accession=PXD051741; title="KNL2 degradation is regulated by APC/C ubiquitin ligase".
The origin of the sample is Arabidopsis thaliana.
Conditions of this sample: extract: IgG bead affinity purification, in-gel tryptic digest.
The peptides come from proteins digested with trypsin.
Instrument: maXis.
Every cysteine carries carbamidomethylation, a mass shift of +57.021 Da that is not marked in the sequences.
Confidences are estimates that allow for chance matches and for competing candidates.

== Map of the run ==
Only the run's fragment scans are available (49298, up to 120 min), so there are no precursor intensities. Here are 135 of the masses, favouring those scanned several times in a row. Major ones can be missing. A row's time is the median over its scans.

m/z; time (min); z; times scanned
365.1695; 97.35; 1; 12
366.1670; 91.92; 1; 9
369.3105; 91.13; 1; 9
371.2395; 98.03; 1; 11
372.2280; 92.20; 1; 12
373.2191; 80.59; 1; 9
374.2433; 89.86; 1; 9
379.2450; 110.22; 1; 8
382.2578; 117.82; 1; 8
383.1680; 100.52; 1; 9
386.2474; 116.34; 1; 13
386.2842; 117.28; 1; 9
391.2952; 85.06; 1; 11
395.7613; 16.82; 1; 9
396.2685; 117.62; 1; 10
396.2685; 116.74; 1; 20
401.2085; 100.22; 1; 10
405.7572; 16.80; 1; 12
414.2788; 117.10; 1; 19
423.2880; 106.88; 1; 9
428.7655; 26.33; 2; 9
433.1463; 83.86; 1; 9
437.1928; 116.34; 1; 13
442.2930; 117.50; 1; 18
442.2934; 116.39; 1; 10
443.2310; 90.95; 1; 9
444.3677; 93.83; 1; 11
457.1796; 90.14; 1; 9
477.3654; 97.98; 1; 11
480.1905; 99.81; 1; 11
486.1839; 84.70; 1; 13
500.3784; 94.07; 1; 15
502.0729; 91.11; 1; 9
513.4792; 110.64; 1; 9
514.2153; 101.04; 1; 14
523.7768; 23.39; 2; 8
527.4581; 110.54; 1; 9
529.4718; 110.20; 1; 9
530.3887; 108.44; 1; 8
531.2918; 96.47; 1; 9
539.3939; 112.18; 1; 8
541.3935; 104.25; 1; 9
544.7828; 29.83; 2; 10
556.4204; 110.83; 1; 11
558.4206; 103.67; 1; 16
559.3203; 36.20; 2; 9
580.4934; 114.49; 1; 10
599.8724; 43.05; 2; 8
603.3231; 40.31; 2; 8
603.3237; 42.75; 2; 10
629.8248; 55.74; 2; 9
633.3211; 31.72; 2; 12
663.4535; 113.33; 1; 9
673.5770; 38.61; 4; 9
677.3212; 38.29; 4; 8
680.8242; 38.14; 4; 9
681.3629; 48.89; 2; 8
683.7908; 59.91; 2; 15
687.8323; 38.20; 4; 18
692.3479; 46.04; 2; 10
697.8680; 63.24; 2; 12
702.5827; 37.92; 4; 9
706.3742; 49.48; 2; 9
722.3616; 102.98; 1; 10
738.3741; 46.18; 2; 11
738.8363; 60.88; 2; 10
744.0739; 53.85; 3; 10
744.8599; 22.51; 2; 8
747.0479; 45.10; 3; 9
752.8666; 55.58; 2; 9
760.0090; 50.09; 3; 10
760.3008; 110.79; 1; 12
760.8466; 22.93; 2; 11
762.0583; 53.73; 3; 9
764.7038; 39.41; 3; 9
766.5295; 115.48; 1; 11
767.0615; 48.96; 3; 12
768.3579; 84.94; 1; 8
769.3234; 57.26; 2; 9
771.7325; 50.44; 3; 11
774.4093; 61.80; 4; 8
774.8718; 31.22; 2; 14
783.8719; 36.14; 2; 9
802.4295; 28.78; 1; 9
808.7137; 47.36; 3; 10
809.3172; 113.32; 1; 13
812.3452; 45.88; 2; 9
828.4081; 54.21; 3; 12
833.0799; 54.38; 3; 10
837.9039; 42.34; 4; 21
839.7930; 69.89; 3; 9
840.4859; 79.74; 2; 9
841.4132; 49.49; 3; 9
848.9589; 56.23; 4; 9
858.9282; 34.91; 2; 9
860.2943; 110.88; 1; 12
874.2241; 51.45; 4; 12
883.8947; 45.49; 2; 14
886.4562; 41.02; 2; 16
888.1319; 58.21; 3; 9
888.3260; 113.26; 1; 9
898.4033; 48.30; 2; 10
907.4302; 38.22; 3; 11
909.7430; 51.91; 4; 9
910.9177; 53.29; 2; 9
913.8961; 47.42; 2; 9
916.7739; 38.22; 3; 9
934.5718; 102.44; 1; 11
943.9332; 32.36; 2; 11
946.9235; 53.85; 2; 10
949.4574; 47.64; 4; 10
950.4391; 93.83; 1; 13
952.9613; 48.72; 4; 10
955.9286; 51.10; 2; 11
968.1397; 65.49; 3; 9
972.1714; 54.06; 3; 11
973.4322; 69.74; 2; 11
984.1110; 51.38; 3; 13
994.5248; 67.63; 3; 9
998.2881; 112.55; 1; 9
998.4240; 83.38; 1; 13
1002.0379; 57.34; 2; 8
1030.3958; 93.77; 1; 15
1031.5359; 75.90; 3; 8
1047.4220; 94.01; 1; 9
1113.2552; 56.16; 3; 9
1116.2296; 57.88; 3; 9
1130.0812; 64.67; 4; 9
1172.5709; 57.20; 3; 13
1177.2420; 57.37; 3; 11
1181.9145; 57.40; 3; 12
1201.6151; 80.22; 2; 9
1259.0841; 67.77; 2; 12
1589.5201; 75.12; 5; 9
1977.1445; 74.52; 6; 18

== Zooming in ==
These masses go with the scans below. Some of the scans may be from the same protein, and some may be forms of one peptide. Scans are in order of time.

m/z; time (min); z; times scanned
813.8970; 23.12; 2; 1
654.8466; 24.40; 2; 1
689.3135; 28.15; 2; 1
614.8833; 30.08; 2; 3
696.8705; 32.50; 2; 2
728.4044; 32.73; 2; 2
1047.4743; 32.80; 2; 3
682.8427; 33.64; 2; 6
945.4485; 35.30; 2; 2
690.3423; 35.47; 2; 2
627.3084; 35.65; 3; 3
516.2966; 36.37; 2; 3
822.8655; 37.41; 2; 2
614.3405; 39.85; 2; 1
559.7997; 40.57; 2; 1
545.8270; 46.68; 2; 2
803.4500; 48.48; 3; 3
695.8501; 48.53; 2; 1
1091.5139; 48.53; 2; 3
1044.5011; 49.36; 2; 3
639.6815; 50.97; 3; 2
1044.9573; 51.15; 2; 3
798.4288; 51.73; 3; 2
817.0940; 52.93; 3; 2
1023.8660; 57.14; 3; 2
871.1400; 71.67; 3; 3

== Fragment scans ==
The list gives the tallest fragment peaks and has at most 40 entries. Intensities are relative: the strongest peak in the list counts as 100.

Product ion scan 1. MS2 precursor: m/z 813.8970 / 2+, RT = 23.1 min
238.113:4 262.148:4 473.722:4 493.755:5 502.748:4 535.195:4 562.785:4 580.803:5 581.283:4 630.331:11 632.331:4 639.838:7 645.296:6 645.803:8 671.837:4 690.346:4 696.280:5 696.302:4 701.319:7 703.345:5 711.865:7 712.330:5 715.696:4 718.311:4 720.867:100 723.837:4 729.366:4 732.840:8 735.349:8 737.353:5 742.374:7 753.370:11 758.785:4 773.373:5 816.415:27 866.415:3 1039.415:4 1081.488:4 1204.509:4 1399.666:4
Suggested sequence: VQQITGATNTM[Oxidation]QYR - 60%
From: Uncharacterized protein (At3g45630, A0A654FD35), if the peptide is right
Marked peaks: {"1399.666": "y12", "696.302": "y5-H2O"}

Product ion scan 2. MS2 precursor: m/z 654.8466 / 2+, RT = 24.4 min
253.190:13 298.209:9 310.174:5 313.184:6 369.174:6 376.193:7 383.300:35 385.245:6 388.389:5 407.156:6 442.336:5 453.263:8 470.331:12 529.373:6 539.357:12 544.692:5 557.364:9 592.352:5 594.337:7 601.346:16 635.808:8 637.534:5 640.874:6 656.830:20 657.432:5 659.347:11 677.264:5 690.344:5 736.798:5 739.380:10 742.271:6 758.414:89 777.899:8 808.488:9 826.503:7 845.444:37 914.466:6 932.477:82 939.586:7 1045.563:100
Suggested sequence: no reliable match

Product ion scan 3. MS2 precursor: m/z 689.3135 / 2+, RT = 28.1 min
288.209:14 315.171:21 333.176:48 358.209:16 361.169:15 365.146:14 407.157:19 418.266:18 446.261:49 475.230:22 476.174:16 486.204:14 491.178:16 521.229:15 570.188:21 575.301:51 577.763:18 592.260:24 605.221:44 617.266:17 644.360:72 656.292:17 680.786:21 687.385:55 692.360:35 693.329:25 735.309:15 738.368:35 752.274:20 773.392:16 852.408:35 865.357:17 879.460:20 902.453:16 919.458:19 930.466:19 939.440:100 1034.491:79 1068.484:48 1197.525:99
Suggested sequence: [Acetyl]-SAQM[Oxidation]EEPETLGK - 90%
From: DExH-box ATP-dependent RNA helicase DExH10 (HEN2, Q9ZVW2)
Marked peaks: {"418.266": "y4", "644.360": "y6", "773.392": "y7", "902.453": "y8", "476.174": "b4", "605.221": "b5"}

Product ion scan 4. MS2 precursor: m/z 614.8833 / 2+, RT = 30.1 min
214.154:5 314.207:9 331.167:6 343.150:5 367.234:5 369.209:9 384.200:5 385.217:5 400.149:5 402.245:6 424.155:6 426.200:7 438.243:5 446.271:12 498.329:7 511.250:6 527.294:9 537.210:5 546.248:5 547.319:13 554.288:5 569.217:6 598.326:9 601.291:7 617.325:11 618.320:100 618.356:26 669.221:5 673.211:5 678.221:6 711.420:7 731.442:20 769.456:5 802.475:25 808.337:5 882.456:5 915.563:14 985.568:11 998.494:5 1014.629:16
Suggested sequence: TLVLALATGNKK - 99%
From: Protein transport protein SEC31 homolog B (SEC31B, Q8L611)
Marked peaks: {"446.271": "y4", "547.319": "y5", "618.356": "y6", "731.442": "y7", "802.475": "y8", "915.563": "y9", "1014.629": "y10", "314.207": "b3", "498.329": "b5"}

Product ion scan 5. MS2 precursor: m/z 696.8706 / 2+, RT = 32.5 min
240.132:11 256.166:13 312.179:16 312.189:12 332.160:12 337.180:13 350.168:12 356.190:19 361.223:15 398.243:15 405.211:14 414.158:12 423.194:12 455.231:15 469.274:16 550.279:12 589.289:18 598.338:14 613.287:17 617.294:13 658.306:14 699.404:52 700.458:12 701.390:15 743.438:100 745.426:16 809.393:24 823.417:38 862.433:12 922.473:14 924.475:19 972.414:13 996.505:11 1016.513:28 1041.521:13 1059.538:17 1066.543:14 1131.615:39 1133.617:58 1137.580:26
Suggested sequence: AAIAAATPITYDSK - 90%
From: DDB1- and CUL4-associated factor homolog 1 (DCAF1, Q9M086)
Marked peaks: {"613.287": "y5", "823.417": "y7", "924.475": "y8", "1066.543": "y10", "1137.580": "y11", "256.166": "b3", "398.243": "b5", "469.274": "b6"}

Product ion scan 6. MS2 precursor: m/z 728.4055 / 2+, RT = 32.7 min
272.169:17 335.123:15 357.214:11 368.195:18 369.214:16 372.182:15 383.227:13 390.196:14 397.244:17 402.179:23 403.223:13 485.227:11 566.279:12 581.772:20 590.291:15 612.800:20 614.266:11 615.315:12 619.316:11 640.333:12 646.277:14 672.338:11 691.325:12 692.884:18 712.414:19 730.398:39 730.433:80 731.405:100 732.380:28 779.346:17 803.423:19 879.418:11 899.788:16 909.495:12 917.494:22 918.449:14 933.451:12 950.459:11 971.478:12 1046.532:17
Suggested sequence: APLKEEIQSLAEK - 90%
From: Uncharacterized protein (At3g45630, A0A654FD35)
Marked peaks: {"917.494": "y8", "1046.532": "y9", "692.884": "y12(2+)", "909.495": "b8"}

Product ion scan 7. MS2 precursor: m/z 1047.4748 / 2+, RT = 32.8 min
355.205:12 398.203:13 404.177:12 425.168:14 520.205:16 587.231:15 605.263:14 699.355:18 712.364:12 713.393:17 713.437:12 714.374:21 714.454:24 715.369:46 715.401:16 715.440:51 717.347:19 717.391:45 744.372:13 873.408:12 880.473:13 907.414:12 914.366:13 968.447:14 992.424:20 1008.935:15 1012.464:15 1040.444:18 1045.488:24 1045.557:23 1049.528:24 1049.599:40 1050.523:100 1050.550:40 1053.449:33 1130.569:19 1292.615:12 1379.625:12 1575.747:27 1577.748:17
Suggested sequence: SENTSPVSGNDSDLSQLSEK - 60%
From: Calmodulin-binding transcription activator 3 (CAMTA3, Q8GSA7), if the peptide is right
Marked peaks: {"1292.615": "y12", "1379.625": "y13", "1575.747": "y15", "873.408": "y17-H2O(2+)"}

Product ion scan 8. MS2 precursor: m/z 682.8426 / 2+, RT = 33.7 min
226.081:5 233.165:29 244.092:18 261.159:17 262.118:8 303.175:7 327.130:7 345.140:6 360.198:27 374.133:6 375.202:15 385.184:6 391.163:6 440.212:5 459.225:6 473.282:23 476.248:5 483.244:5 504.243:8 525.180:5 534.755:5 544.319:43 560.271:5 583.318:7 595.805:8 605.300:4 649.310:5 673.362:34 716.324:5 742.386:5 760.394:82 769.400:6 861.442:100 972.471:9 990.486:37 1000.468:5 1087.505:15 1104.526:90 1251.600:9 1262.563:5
Suggested sequence: LFNETSEALGGAR - 99%
From: Protein transport protein SEC31 homolog B (SEC31B, Q8L611)
Marked peaks: {"303.175": "y3", "360.198": "y4", "473.282": "y5", "544.319": "y6", "673.362": "y7", "760.394": "y8", "861.442": "y9", "990.486": "y10", "1104.526": "y11", "1251.600": "y12", "261.159": "b2", "375.202": "b3", "504.243": "b4", "742.386": "y8-H2O", "972.471": "y10-H2O", "1087.505": "y11-NH3", "233.165": "a2", "476.248": "a4", "226.081": "int. NE-H2O", "244.092": "int. NE", "262.118": "int. FN", "327.130": "int. NET-H2O", "345.140": "int. NET", "391.163": "int. FNE"}

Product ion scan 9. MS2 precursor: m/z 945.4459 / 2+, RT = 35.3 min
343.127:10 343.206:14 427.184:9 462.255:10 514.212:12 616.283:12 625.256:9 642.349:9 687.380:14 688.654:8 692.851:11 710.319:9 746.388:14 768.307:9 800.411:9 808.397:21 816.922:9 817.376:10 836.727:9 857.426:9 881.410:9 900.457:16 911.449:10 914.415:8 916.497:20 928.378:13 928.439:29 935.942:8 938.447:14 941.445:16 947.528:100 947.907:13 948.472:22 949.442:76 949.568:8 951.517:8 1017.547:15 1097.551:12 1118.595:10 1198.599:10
Suggested sequence: ESPAEEETTGIQQFPAR - 90%
From: Protein SMAX1-LIKE 7 (SMXL7, O80875)
Marked peaks: {"343.206": "y3", "746.388": "y6", "916.497": "y8", "1017.547": "y9", "1118.595": "y10", "514.212": "b5", "625.256": "b6-H2O"}

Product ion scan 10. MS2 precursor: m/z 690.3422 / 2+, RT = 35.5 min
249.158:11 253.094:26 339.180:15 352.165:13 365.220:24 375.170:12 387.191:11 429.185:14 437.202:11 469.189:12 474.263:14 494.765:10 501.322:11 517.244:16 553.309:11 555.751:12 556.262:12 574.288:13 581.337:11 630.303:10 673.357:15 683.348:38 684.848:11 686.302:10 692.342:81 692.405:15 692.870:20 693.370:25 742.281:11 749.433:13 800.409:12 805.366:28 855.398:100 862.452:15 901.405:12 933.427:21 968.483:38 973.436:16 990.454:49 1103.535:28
Suggested sequence: LYIGQTDDLEGR - 90%
From: DNA mismatch repair protein MSH1, mitochondrial (MSH1, Q84LK0)
Marked peaks: {"474.263": "y4", "805.366": "y7", "933.427": "y8", "990.454": "y9", "1103.535": "y10", "686.302": "y6-H2O", "973.436": "y9-NH3", "249.158": "a2"}

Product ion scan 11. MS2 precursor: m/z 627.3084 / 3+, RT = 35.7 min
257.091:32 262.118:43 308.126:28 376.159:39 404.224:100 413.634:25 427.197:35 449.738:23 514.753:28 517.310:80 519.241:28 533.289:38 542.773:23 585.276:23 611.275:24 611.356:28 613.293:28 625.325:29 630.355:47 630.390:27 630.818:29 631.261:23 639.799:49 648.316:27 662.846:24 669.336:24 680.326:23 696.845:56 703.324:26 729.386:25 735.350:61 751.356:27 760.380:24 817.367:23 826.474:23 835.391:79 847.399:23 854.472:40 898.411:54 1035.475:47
Suggested sequence: FNNLIGSVHYSDGETVK - 99%
From: Ribonuclease TUDOR 1 (TSN1, Q8VZG7)
Marked peaks: {"533.289": "y5", "648.316": "y6", "735.350": "y7", "898.411": "y8", "1035.475": "y9", "639.799": "y12(2+)", "262.118": "b2", "376.159": "b3"}

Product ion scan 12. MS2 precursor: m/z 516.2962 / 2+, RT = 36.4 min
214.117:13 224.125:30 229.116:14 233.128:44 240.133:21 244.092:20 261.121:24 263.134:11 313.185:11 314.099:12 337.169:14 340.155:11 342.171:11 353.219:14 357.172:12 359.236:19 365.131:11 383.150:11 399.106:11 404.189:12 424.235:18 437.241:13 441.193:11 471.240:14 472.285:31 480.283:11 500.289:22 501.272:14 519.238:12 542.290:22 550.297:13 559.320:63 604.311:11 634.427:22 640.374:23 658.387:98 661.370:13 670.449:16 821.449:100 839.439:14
Suggested sequence: LPYVSPLSR - 99%
From: RAF-like serine/threonine-protein kinase 20 (RAF20, Q9SAJ2)
Marked peaks: {"472.285": "y4", "559.320": "y5", "658.387": "y6", "821.449": "y7", "640.374": "y6-H2O", "542.290": "b5-H2O"}

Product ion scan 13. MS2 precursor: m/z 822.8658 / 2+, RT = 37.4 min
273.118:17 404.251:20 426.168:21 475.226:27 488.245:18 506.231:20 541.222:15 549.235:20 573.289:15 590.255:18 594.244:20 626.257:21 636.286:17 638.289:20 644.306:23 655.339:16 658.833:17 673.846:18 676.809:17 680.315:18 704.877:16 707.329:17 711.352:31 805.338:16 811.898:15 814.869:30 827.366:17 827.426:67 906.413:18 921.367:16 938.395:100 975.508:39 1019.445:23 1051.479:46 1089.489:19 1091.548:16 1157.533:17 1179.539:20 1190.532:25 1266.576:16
Suggested sequence: SGFSSQLNSFDNDAR - 90%
From: Uncharacterized protein (At3g45630, A0A654FD35)
Marked peaks: {"475.226": "y4", "590.255": "y5", "938.395": "y8", "1051.479": "y9", "1179.539": "y10", "1266.576": "y11", "594.244": "b6", "707.329": "b7", "921.367": "y8-NH3"}

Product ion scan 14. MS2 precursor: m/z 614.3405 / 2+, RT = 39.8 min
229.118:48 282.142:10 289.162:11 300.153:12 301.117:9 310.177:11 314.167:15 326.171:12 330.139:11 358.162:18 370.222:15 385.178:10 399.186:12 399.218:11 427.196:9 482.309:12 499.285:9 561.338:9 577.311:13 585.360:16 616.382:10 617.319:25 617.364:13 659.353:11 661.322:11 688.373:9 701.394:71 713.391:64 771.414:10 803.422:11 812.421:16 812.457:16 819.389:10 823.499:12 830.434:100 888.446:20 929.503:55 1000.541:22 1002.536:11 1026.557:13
Suggested sequence: TVVDVPLVDNR with an M+1 precursor - 85%
From: Phytochrome C (PHYC, P14714)
Marked peaks: {"289.162": "y2", "713.391": "y6", "812.457": "y7", "1026.557": "y9", "823.499": "b8"}

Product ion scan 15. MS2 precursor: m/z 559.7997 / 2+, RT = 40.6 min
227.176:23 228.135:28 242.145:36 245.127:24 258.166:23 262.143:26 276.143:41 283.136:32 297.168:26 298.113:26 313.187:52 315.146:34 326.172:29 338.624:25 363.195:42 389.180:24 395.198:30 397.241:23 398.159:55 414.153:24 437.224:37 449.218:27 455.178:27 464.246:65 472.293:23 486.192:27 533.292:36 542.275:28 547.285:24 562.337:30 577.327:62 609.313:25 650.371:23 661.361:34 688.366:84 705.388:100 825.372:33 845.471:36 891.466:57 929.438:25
Suggested sequence: NLWQLTTSR - 99%
From: Syndetin (At2g27900, A0A178VVF6)
Marked peaks: {"363.195": "y3", "464.246": "y4", "577.327": "y5", "705.388": "y6", "891.466": "y7", "228.135": "b2", "542.275": "b4", "245.127": "y2-NH3", "688.366": "y6-NH3", "437.224": "y7-H2O(2+)"}

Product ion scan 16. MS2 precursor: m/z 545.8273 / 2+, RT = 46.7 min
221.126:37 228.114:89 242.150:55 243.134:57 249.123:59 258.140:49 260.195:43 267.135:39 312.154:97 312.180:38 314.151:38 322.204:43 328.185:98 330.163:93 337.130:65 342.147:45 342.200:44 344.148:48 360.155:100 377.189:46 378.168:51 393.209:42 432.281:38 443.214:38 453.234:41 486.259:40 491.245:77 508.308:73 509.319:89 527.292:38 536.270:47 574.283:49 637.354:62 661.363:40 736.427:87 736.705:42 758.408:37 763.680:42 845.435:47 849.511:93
Suggested sequence: LQIVETFIK - 99%
From: Syndetin (At2g27900, A0A178VVF6)
Marked peaks: {"260.195": "y2", "508.308": "y4", "637.354": "y5", "736.427": "y6", "849.511": "y7", "242.150": "b2"}

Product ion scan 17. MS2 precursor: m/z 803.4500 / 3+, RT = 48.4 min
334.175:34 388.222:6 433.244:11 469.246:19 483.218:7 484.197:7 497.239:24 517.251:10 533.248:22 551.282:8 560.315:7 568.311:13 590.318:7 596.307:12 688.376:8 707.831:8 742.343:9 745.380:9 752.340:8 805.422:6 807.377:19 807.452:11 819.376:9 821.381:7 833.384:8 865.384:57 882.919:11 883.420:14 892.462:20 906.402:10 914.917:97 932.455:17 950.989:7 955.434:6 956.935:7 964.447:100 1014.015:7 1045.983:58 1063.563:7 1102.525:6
Suggested sequence: VVSTRPSPPLGVGVGLGFGAASVAGR - 60%
From: Nuclear pore complex protein NUP155 (NUP155, F4HXV6), if the peptide is right
Marked peaks: {"560.315": "y6", "688.376": "y8", "892.462": "y10", "807.452": "b8-NH3"}

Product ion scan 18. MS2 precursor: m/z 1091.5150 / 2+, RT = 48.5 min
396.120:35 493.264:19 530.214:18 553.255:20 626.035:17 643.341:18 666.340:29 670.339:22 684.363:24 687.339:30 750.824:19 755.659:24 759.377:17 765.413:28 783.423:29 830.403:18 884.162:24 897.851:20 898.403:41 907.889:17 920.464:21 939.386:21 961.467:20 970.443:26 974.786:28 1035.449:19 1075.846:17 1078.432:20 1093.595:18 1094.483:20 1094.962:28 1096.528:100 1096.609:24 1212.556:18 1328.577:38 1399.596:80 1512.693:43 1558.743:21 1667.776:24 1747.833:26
Suggested sequence: ELGDVGVIADANESFTQSSSR - 60%
From: Calmodulin-binding transcription activator 3 (CAMTA3, Q8GSA7), if the peptide is right
Marked peaks: {"1328.577": "y12", "1399.596": "y13", "1512.693": "y14", "970.443": "y19(2+)", "670.339": "b7", "783.423": "b8", "961.467": "y19-H2O(2+)", "553.255": "b6-H2O", "765.413": "b8-H2O"}

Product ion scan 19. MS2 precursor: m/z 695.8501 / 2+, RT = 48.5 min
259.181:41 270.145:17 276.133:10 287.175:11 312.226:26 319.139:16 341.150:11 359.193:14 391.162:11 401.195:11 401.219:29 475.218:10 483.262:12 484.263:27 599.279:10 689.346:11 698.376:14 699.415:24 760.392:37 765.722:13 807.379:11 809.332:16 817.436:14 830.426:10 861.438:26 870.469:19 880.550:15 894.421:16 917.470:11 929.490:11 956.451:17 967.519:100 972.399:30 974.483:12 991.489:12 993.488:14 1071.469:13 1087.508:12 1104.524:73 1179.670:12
Suggested sequence: [Delta:H(2)C(2)]-LFNETSEALGGAR - 35%
From: Protein transport protein SEC31 homolog B (SEC31B, Q8L611), if the peptide is right
Marked peaks: {"760.392": "y8", "861.438": "y9", "1104.524": "y11", "287.175": "b2", "401.219": "b3", "1087.508": "y11-NH3", "259.181": "a2", "391.162": "int. FNE"}

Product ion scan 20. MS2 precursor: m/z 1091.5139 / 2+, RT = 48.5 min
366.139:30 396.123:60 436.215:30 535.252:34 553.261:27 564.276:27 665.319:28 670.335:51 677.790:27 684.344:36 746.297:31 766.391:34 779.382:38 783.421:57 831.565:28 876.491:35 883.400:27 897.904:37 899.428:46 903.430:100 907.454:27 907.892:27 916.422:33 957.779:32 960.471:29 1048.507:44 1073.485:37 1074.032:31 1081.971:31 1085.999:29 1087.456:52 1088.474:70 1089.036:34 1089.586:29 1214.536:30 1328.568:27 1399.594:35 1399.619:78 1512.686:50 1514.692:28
Suggested sequence: ELGDVGVIADANESFTQSSSR - 90%
From: Calmodulin-binding transcription activator 3 (CAMTA3, Q8GSA7)
Marked peaks: {"436.215": "y4", "564.276": "y5", "665.319": "y6", "899.428": "y8", "1328.568": "y12", "1399.619": "y13", "1512.686": "y14", "670.335": "b7", "783.421": "b8", "553.261": "b6-H2O"}

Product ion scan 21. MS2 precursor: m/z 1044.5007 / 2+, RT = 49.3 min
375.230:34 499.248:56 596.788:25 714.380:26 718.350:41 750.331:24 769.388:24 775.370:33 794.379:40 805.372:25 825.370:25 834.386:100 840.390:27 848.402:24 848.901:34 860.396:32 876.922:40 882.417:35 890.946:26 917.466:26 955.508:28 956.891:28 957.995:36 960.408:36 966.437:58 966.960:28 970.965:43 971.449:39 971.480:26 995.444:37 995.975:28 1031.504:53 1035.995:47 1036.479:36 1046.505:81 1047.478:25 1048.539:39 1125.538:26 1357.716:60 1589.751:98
Suggested sequence: AQALDPAGDAFNDQLDASIR - 60%
From: Nuclear pore complex protein NUP155 (NUP155, F4HXV6), if the peptide is right
Marked peaks: {"375.230": "y3", "917.466": "y8", "1031.504": "y9", "1589.751": "y15", "499.248": "b5", "1035.995": "p-NH3(2+)"}

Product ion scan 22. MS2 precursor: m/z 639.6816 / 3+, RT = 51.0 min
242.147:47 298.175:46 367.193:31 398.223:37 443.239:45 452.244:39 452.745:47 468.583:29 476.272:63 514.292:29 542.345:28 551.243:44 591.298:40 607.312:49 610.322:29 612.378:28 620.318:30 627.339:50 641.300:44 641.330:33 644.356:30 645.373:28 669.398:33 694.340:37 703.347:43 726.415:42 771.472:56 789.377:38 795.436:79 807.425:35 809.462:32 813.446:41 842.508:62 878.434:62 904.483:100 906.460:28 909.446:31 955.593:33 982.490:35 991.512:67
Suggested sequence: SNKPSIVSISPLSMLESK - 99%
From: Nuclear pore complex protein NUP155 (NUP155, F4HXV6)
Marked peaks: {"476.272": "y4", "607.312": "y5", "694.340": "y6", "807.425": "y7", "904.483": "y8", "452.745": "y8(2+)", "991.512": "y9", "627.339": "b6", "726.415": "b7", "813.446": "b8", "610.322": "b6-NH3", "795.436": "b8-H2O", "398.223": "b8-H2O(2+)", "298.175": "int. PSI"}

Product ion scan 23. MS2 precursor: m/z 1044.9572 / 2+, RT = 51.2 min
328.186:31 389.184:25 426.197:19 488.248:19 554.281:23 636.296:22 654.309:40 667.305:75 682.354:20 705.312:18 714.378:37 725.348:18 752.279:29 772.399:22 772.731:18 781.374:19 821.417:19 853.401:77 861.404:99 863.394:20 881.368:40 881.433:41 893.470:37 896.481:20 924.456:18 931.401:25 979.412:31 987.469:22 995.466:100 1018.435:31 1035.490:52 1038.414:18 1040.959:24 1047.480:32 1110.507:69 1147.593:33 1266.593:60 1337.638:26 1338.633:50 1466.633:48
Suggested sequence: EVVGS[Phospho]AEAGVDAASVSEEFR - 85%
From: Ovalbumin (SERPINB14, P01012, Gallus gallus), a common contaminant
Marked peaks: {"667.305": "y5", "853.401": "y7", "995.466": "y9", "1110.507": "y10", "1266.593": "y12", "1337.638": "y13", "881.368": "y17(2+)", "328.186": "b3", "752.279": "b7", "979.412": "b10", "654.309": "b7-H3PO4", "725.348": "b8-H3PO4", "881.433": "b10-H3PO4"}

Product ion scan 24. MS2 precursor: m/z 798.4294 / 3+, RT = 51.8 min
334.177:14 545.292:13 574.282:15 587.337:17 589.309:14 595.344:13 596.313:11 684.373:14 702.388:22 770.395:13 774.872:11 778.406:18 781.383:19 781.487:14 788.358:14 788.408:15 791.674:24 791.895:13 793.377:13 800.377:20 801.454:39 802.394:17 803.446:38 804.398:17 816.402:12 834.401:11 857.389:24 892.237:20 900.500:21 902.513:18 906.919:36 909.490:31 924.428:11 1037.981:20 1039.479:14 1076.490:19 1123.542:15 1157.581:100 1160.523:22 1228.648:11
Suggested sequence: KVQQILASTSYNGTTVIWDLR - 90%
From: Protein transport protein SEC31 homolog B (SEC31B, Q8L611)
Marked peaks: {"589.309": "y4", "702.388": "y5", "801.454": "y6", "902.513": "y7", "781.487": "b7", "684.373": "y5-H2O", "1157.581": "y10-NH3", "788.408": "b15-NH3(2+)"}

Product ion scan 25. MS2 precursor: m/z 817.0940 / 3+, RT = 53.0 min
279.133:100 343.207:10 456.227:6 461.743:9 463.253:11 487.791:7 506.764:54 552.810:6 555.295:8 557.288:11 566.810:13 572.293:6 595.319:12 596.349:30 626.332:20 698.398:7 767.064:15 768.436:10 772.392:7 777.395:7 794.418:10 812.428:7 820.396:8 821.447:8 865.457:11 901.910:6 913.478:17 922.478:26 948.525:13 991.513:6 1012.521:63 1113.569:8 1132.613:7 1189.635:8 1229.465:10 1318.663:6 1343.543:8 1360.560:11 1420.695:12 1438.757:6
Suggested sequence: MPQVVAPAAGPIGFTPM[Oxidation]ATPGVAPR - 98%
From: Protein transport protein SEC31 homolog B (SEC31B, Q8L611)
Marked peaks: {"343.207": "y3", "596.349": "y6", "768.436": "y8", "1012.521": "y10", "506.764": "y10(2+)", "1113.569": "y11", "557.288": "y11(2+)", "456.227": "b4", "555.295": "b5", "626.332": "b6", "794.418": "b8", "865.457": "b9", "922.478": "b10", "1132.613": "b12", "1189.635": "b13", "948.525": "y10-CH4SO", "777.395": "b8-NH3"}

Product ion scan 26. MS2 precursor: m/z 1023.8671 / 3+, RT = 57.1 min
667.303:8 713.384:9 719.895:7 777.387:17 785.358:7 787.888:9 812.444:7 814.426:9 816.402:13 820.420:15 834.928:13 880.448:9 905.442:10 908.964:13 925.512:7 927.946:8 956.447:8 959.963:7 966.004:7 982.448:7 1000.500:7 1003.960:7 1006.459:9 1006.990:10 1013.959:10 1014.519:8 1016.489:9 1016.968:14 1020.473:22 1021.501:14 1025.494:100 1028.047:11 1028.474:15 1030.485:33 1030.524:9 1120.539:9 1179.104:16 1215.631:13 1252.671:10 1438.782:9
Suggested sequence: AAEVTGLAVEQAIGKPVSDLVEDDSVETVK - 60%
From: Phytochrome C (PHYC, P14714), if the peptide is right
Marked peaks: {"777.387": "y7", "1120.539": "y10", "816.402": "y15(2+)", "880.448": "y16(2+)", "908.964": "y17(2+)", "1179.104": "y22(2+)", "713.384": "b8", "812.444": "b9", "1438.782": "b15", "719.895": "b15(2+)", "1215.631": "y11-H2O"}

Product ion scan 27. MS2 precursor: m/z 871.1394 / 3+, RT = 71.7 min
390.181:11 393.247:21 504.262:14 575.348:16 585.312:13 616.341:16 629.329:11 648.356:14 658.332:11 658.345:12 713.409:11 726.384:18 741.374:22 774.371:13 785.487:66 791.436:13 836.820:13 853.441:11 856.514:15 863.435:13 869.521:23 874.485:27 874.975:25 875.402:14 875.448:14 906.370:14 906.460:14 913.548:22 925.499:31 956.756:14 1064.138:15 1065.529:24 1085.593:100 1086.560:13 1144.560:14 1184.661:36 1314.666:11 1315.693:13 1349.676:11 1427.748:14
Suggested sequence: LSPDTVQAINFAGLVGDGAPLIISSR - 90%
From: Syndetin (At2g27900, A0A178VVF6)
Marked peaks: {"575.348": "y5", "785.487": "y7", "393.247": "y7(2+)", "913.548": "y9", "1085.593": "y11", "1184.661": "y12", "713.409": "y15(2+)", "741.374": "b7", "925.499": "b9", "1314.666": "b13", "1427.748": "b14"}

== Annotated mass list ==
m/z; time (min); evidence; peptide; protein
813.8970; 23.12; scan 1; VQQITGATNTM[Oxidation]QYR (uncertain); Uncharacterized protein (A0A654FD35), if the peptide is right
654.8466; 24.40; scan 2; unknown; -
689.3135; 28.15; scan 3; [Acetyl]-SAQM[Oxidation]EEPETLGK; HEN2
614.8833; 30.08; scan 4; TLVLALATGNKK; SEC31B
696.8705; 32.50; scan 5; AAIAAATPITYDSK; DCAF1
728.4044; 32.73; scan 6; APLKEEIQSLAEK; Uncharacterized protein (A0A654FD35)
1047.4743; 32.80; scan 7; SENTSPVSGNDSDLSQLSEK (uncertain); CAMTA3, if the peptide is right
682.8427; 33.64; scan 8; LFNETSEALGGAR; SEC31B
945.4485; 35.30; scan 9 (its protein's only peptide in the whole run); ESPAEEETTGIQQFPAR; SMXL7 (rests on one peptide)
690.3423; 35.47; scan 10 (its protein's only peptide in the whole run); LYIGQTDDLEGR; MSH1 (rests on one peptide)
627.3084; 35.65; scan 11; FNNLIGSVHYSDGETVK; TSN1
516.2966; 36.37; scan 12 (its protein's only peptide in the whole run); LPYVSPLSR; RAF20 (rests on one peptide)
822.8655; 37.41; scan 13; SGFSSQLNSFDNDAR; Uncharacterized protein (A0A654FD35)
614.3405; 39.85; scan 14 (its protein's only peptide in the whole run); TVVDVPLVDNR with an M+1 precursor; PHYC (rests on one peptide)
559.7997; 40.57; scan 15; NLWQLTTSR; Syndetin (A0A178VVF6)
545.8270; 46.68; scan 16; LQIVETFIK; Syndetin (A0A178VVF6)
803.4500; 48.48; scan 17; VVSTRPSPPLGVGVGLGFGAASVAGR (uncertain); NUP155, if the peptide is right
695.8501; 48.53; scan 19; [Delta:H(2)C(2)]-LFNETSEALGGAR (only a guess); SEC31B, if the peptide is right
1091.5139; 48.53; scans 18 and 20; ELGDVGVIADANESFTQSSSR; CAMTA3
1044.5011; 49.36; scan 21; AQALDPAGDAFNDQLDASIR (uncertain); NUP155, if the peptide is right
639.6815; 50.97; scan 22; SNKPSIVSISPLSMLESK; NUP155
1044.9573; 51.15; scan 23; EVVGS[Phospho]AEAGVDAASVSEEFR; SERPINB14 of Gallus gallus, a contaminant
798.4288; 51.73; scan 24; KVQQILASTSYNGTTVIWDLR; SEC31B
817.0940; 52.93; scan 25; MPQVVAPAAGPIGFTPM[Oxidation]ATPGVAPR; SEC31B
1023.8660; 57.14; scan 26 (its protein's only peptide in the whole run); AAEVTGLAVEQAIGKPVSDLVEDDSVETVK (uncertain); PHYC, if the peptide is right (rests on one peptide)
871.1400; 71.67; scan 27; LSPDTVQAINFAGLVGDGAPLIISSR; Syndetin (A0A178VVF6)

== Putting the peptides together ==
- Scans 4, 8, 24 and 25: 4 peptides of Protein transport protein SEC31 homolog B (SEC31B, Q8L611). These scans cover residues 183-203, 721-732, 934-958 and 1007-1019 of its 1104 residues. Scan 19 may belong here too.
- Scans 6 and 13: 2 peptides of Uncharacterized protein (At3g45630, A0A654FD35). These scans cover residues 360-372 and 851-865 of its 989 residues. Scan 1 may belong here too.
- Scans 15, 16 and 27: 3 peptides of Syndetin (At2g27900, A0A178VVF6). These scans cover residues 526-534, 612-637 and 1062-1070 of its 1124 residues.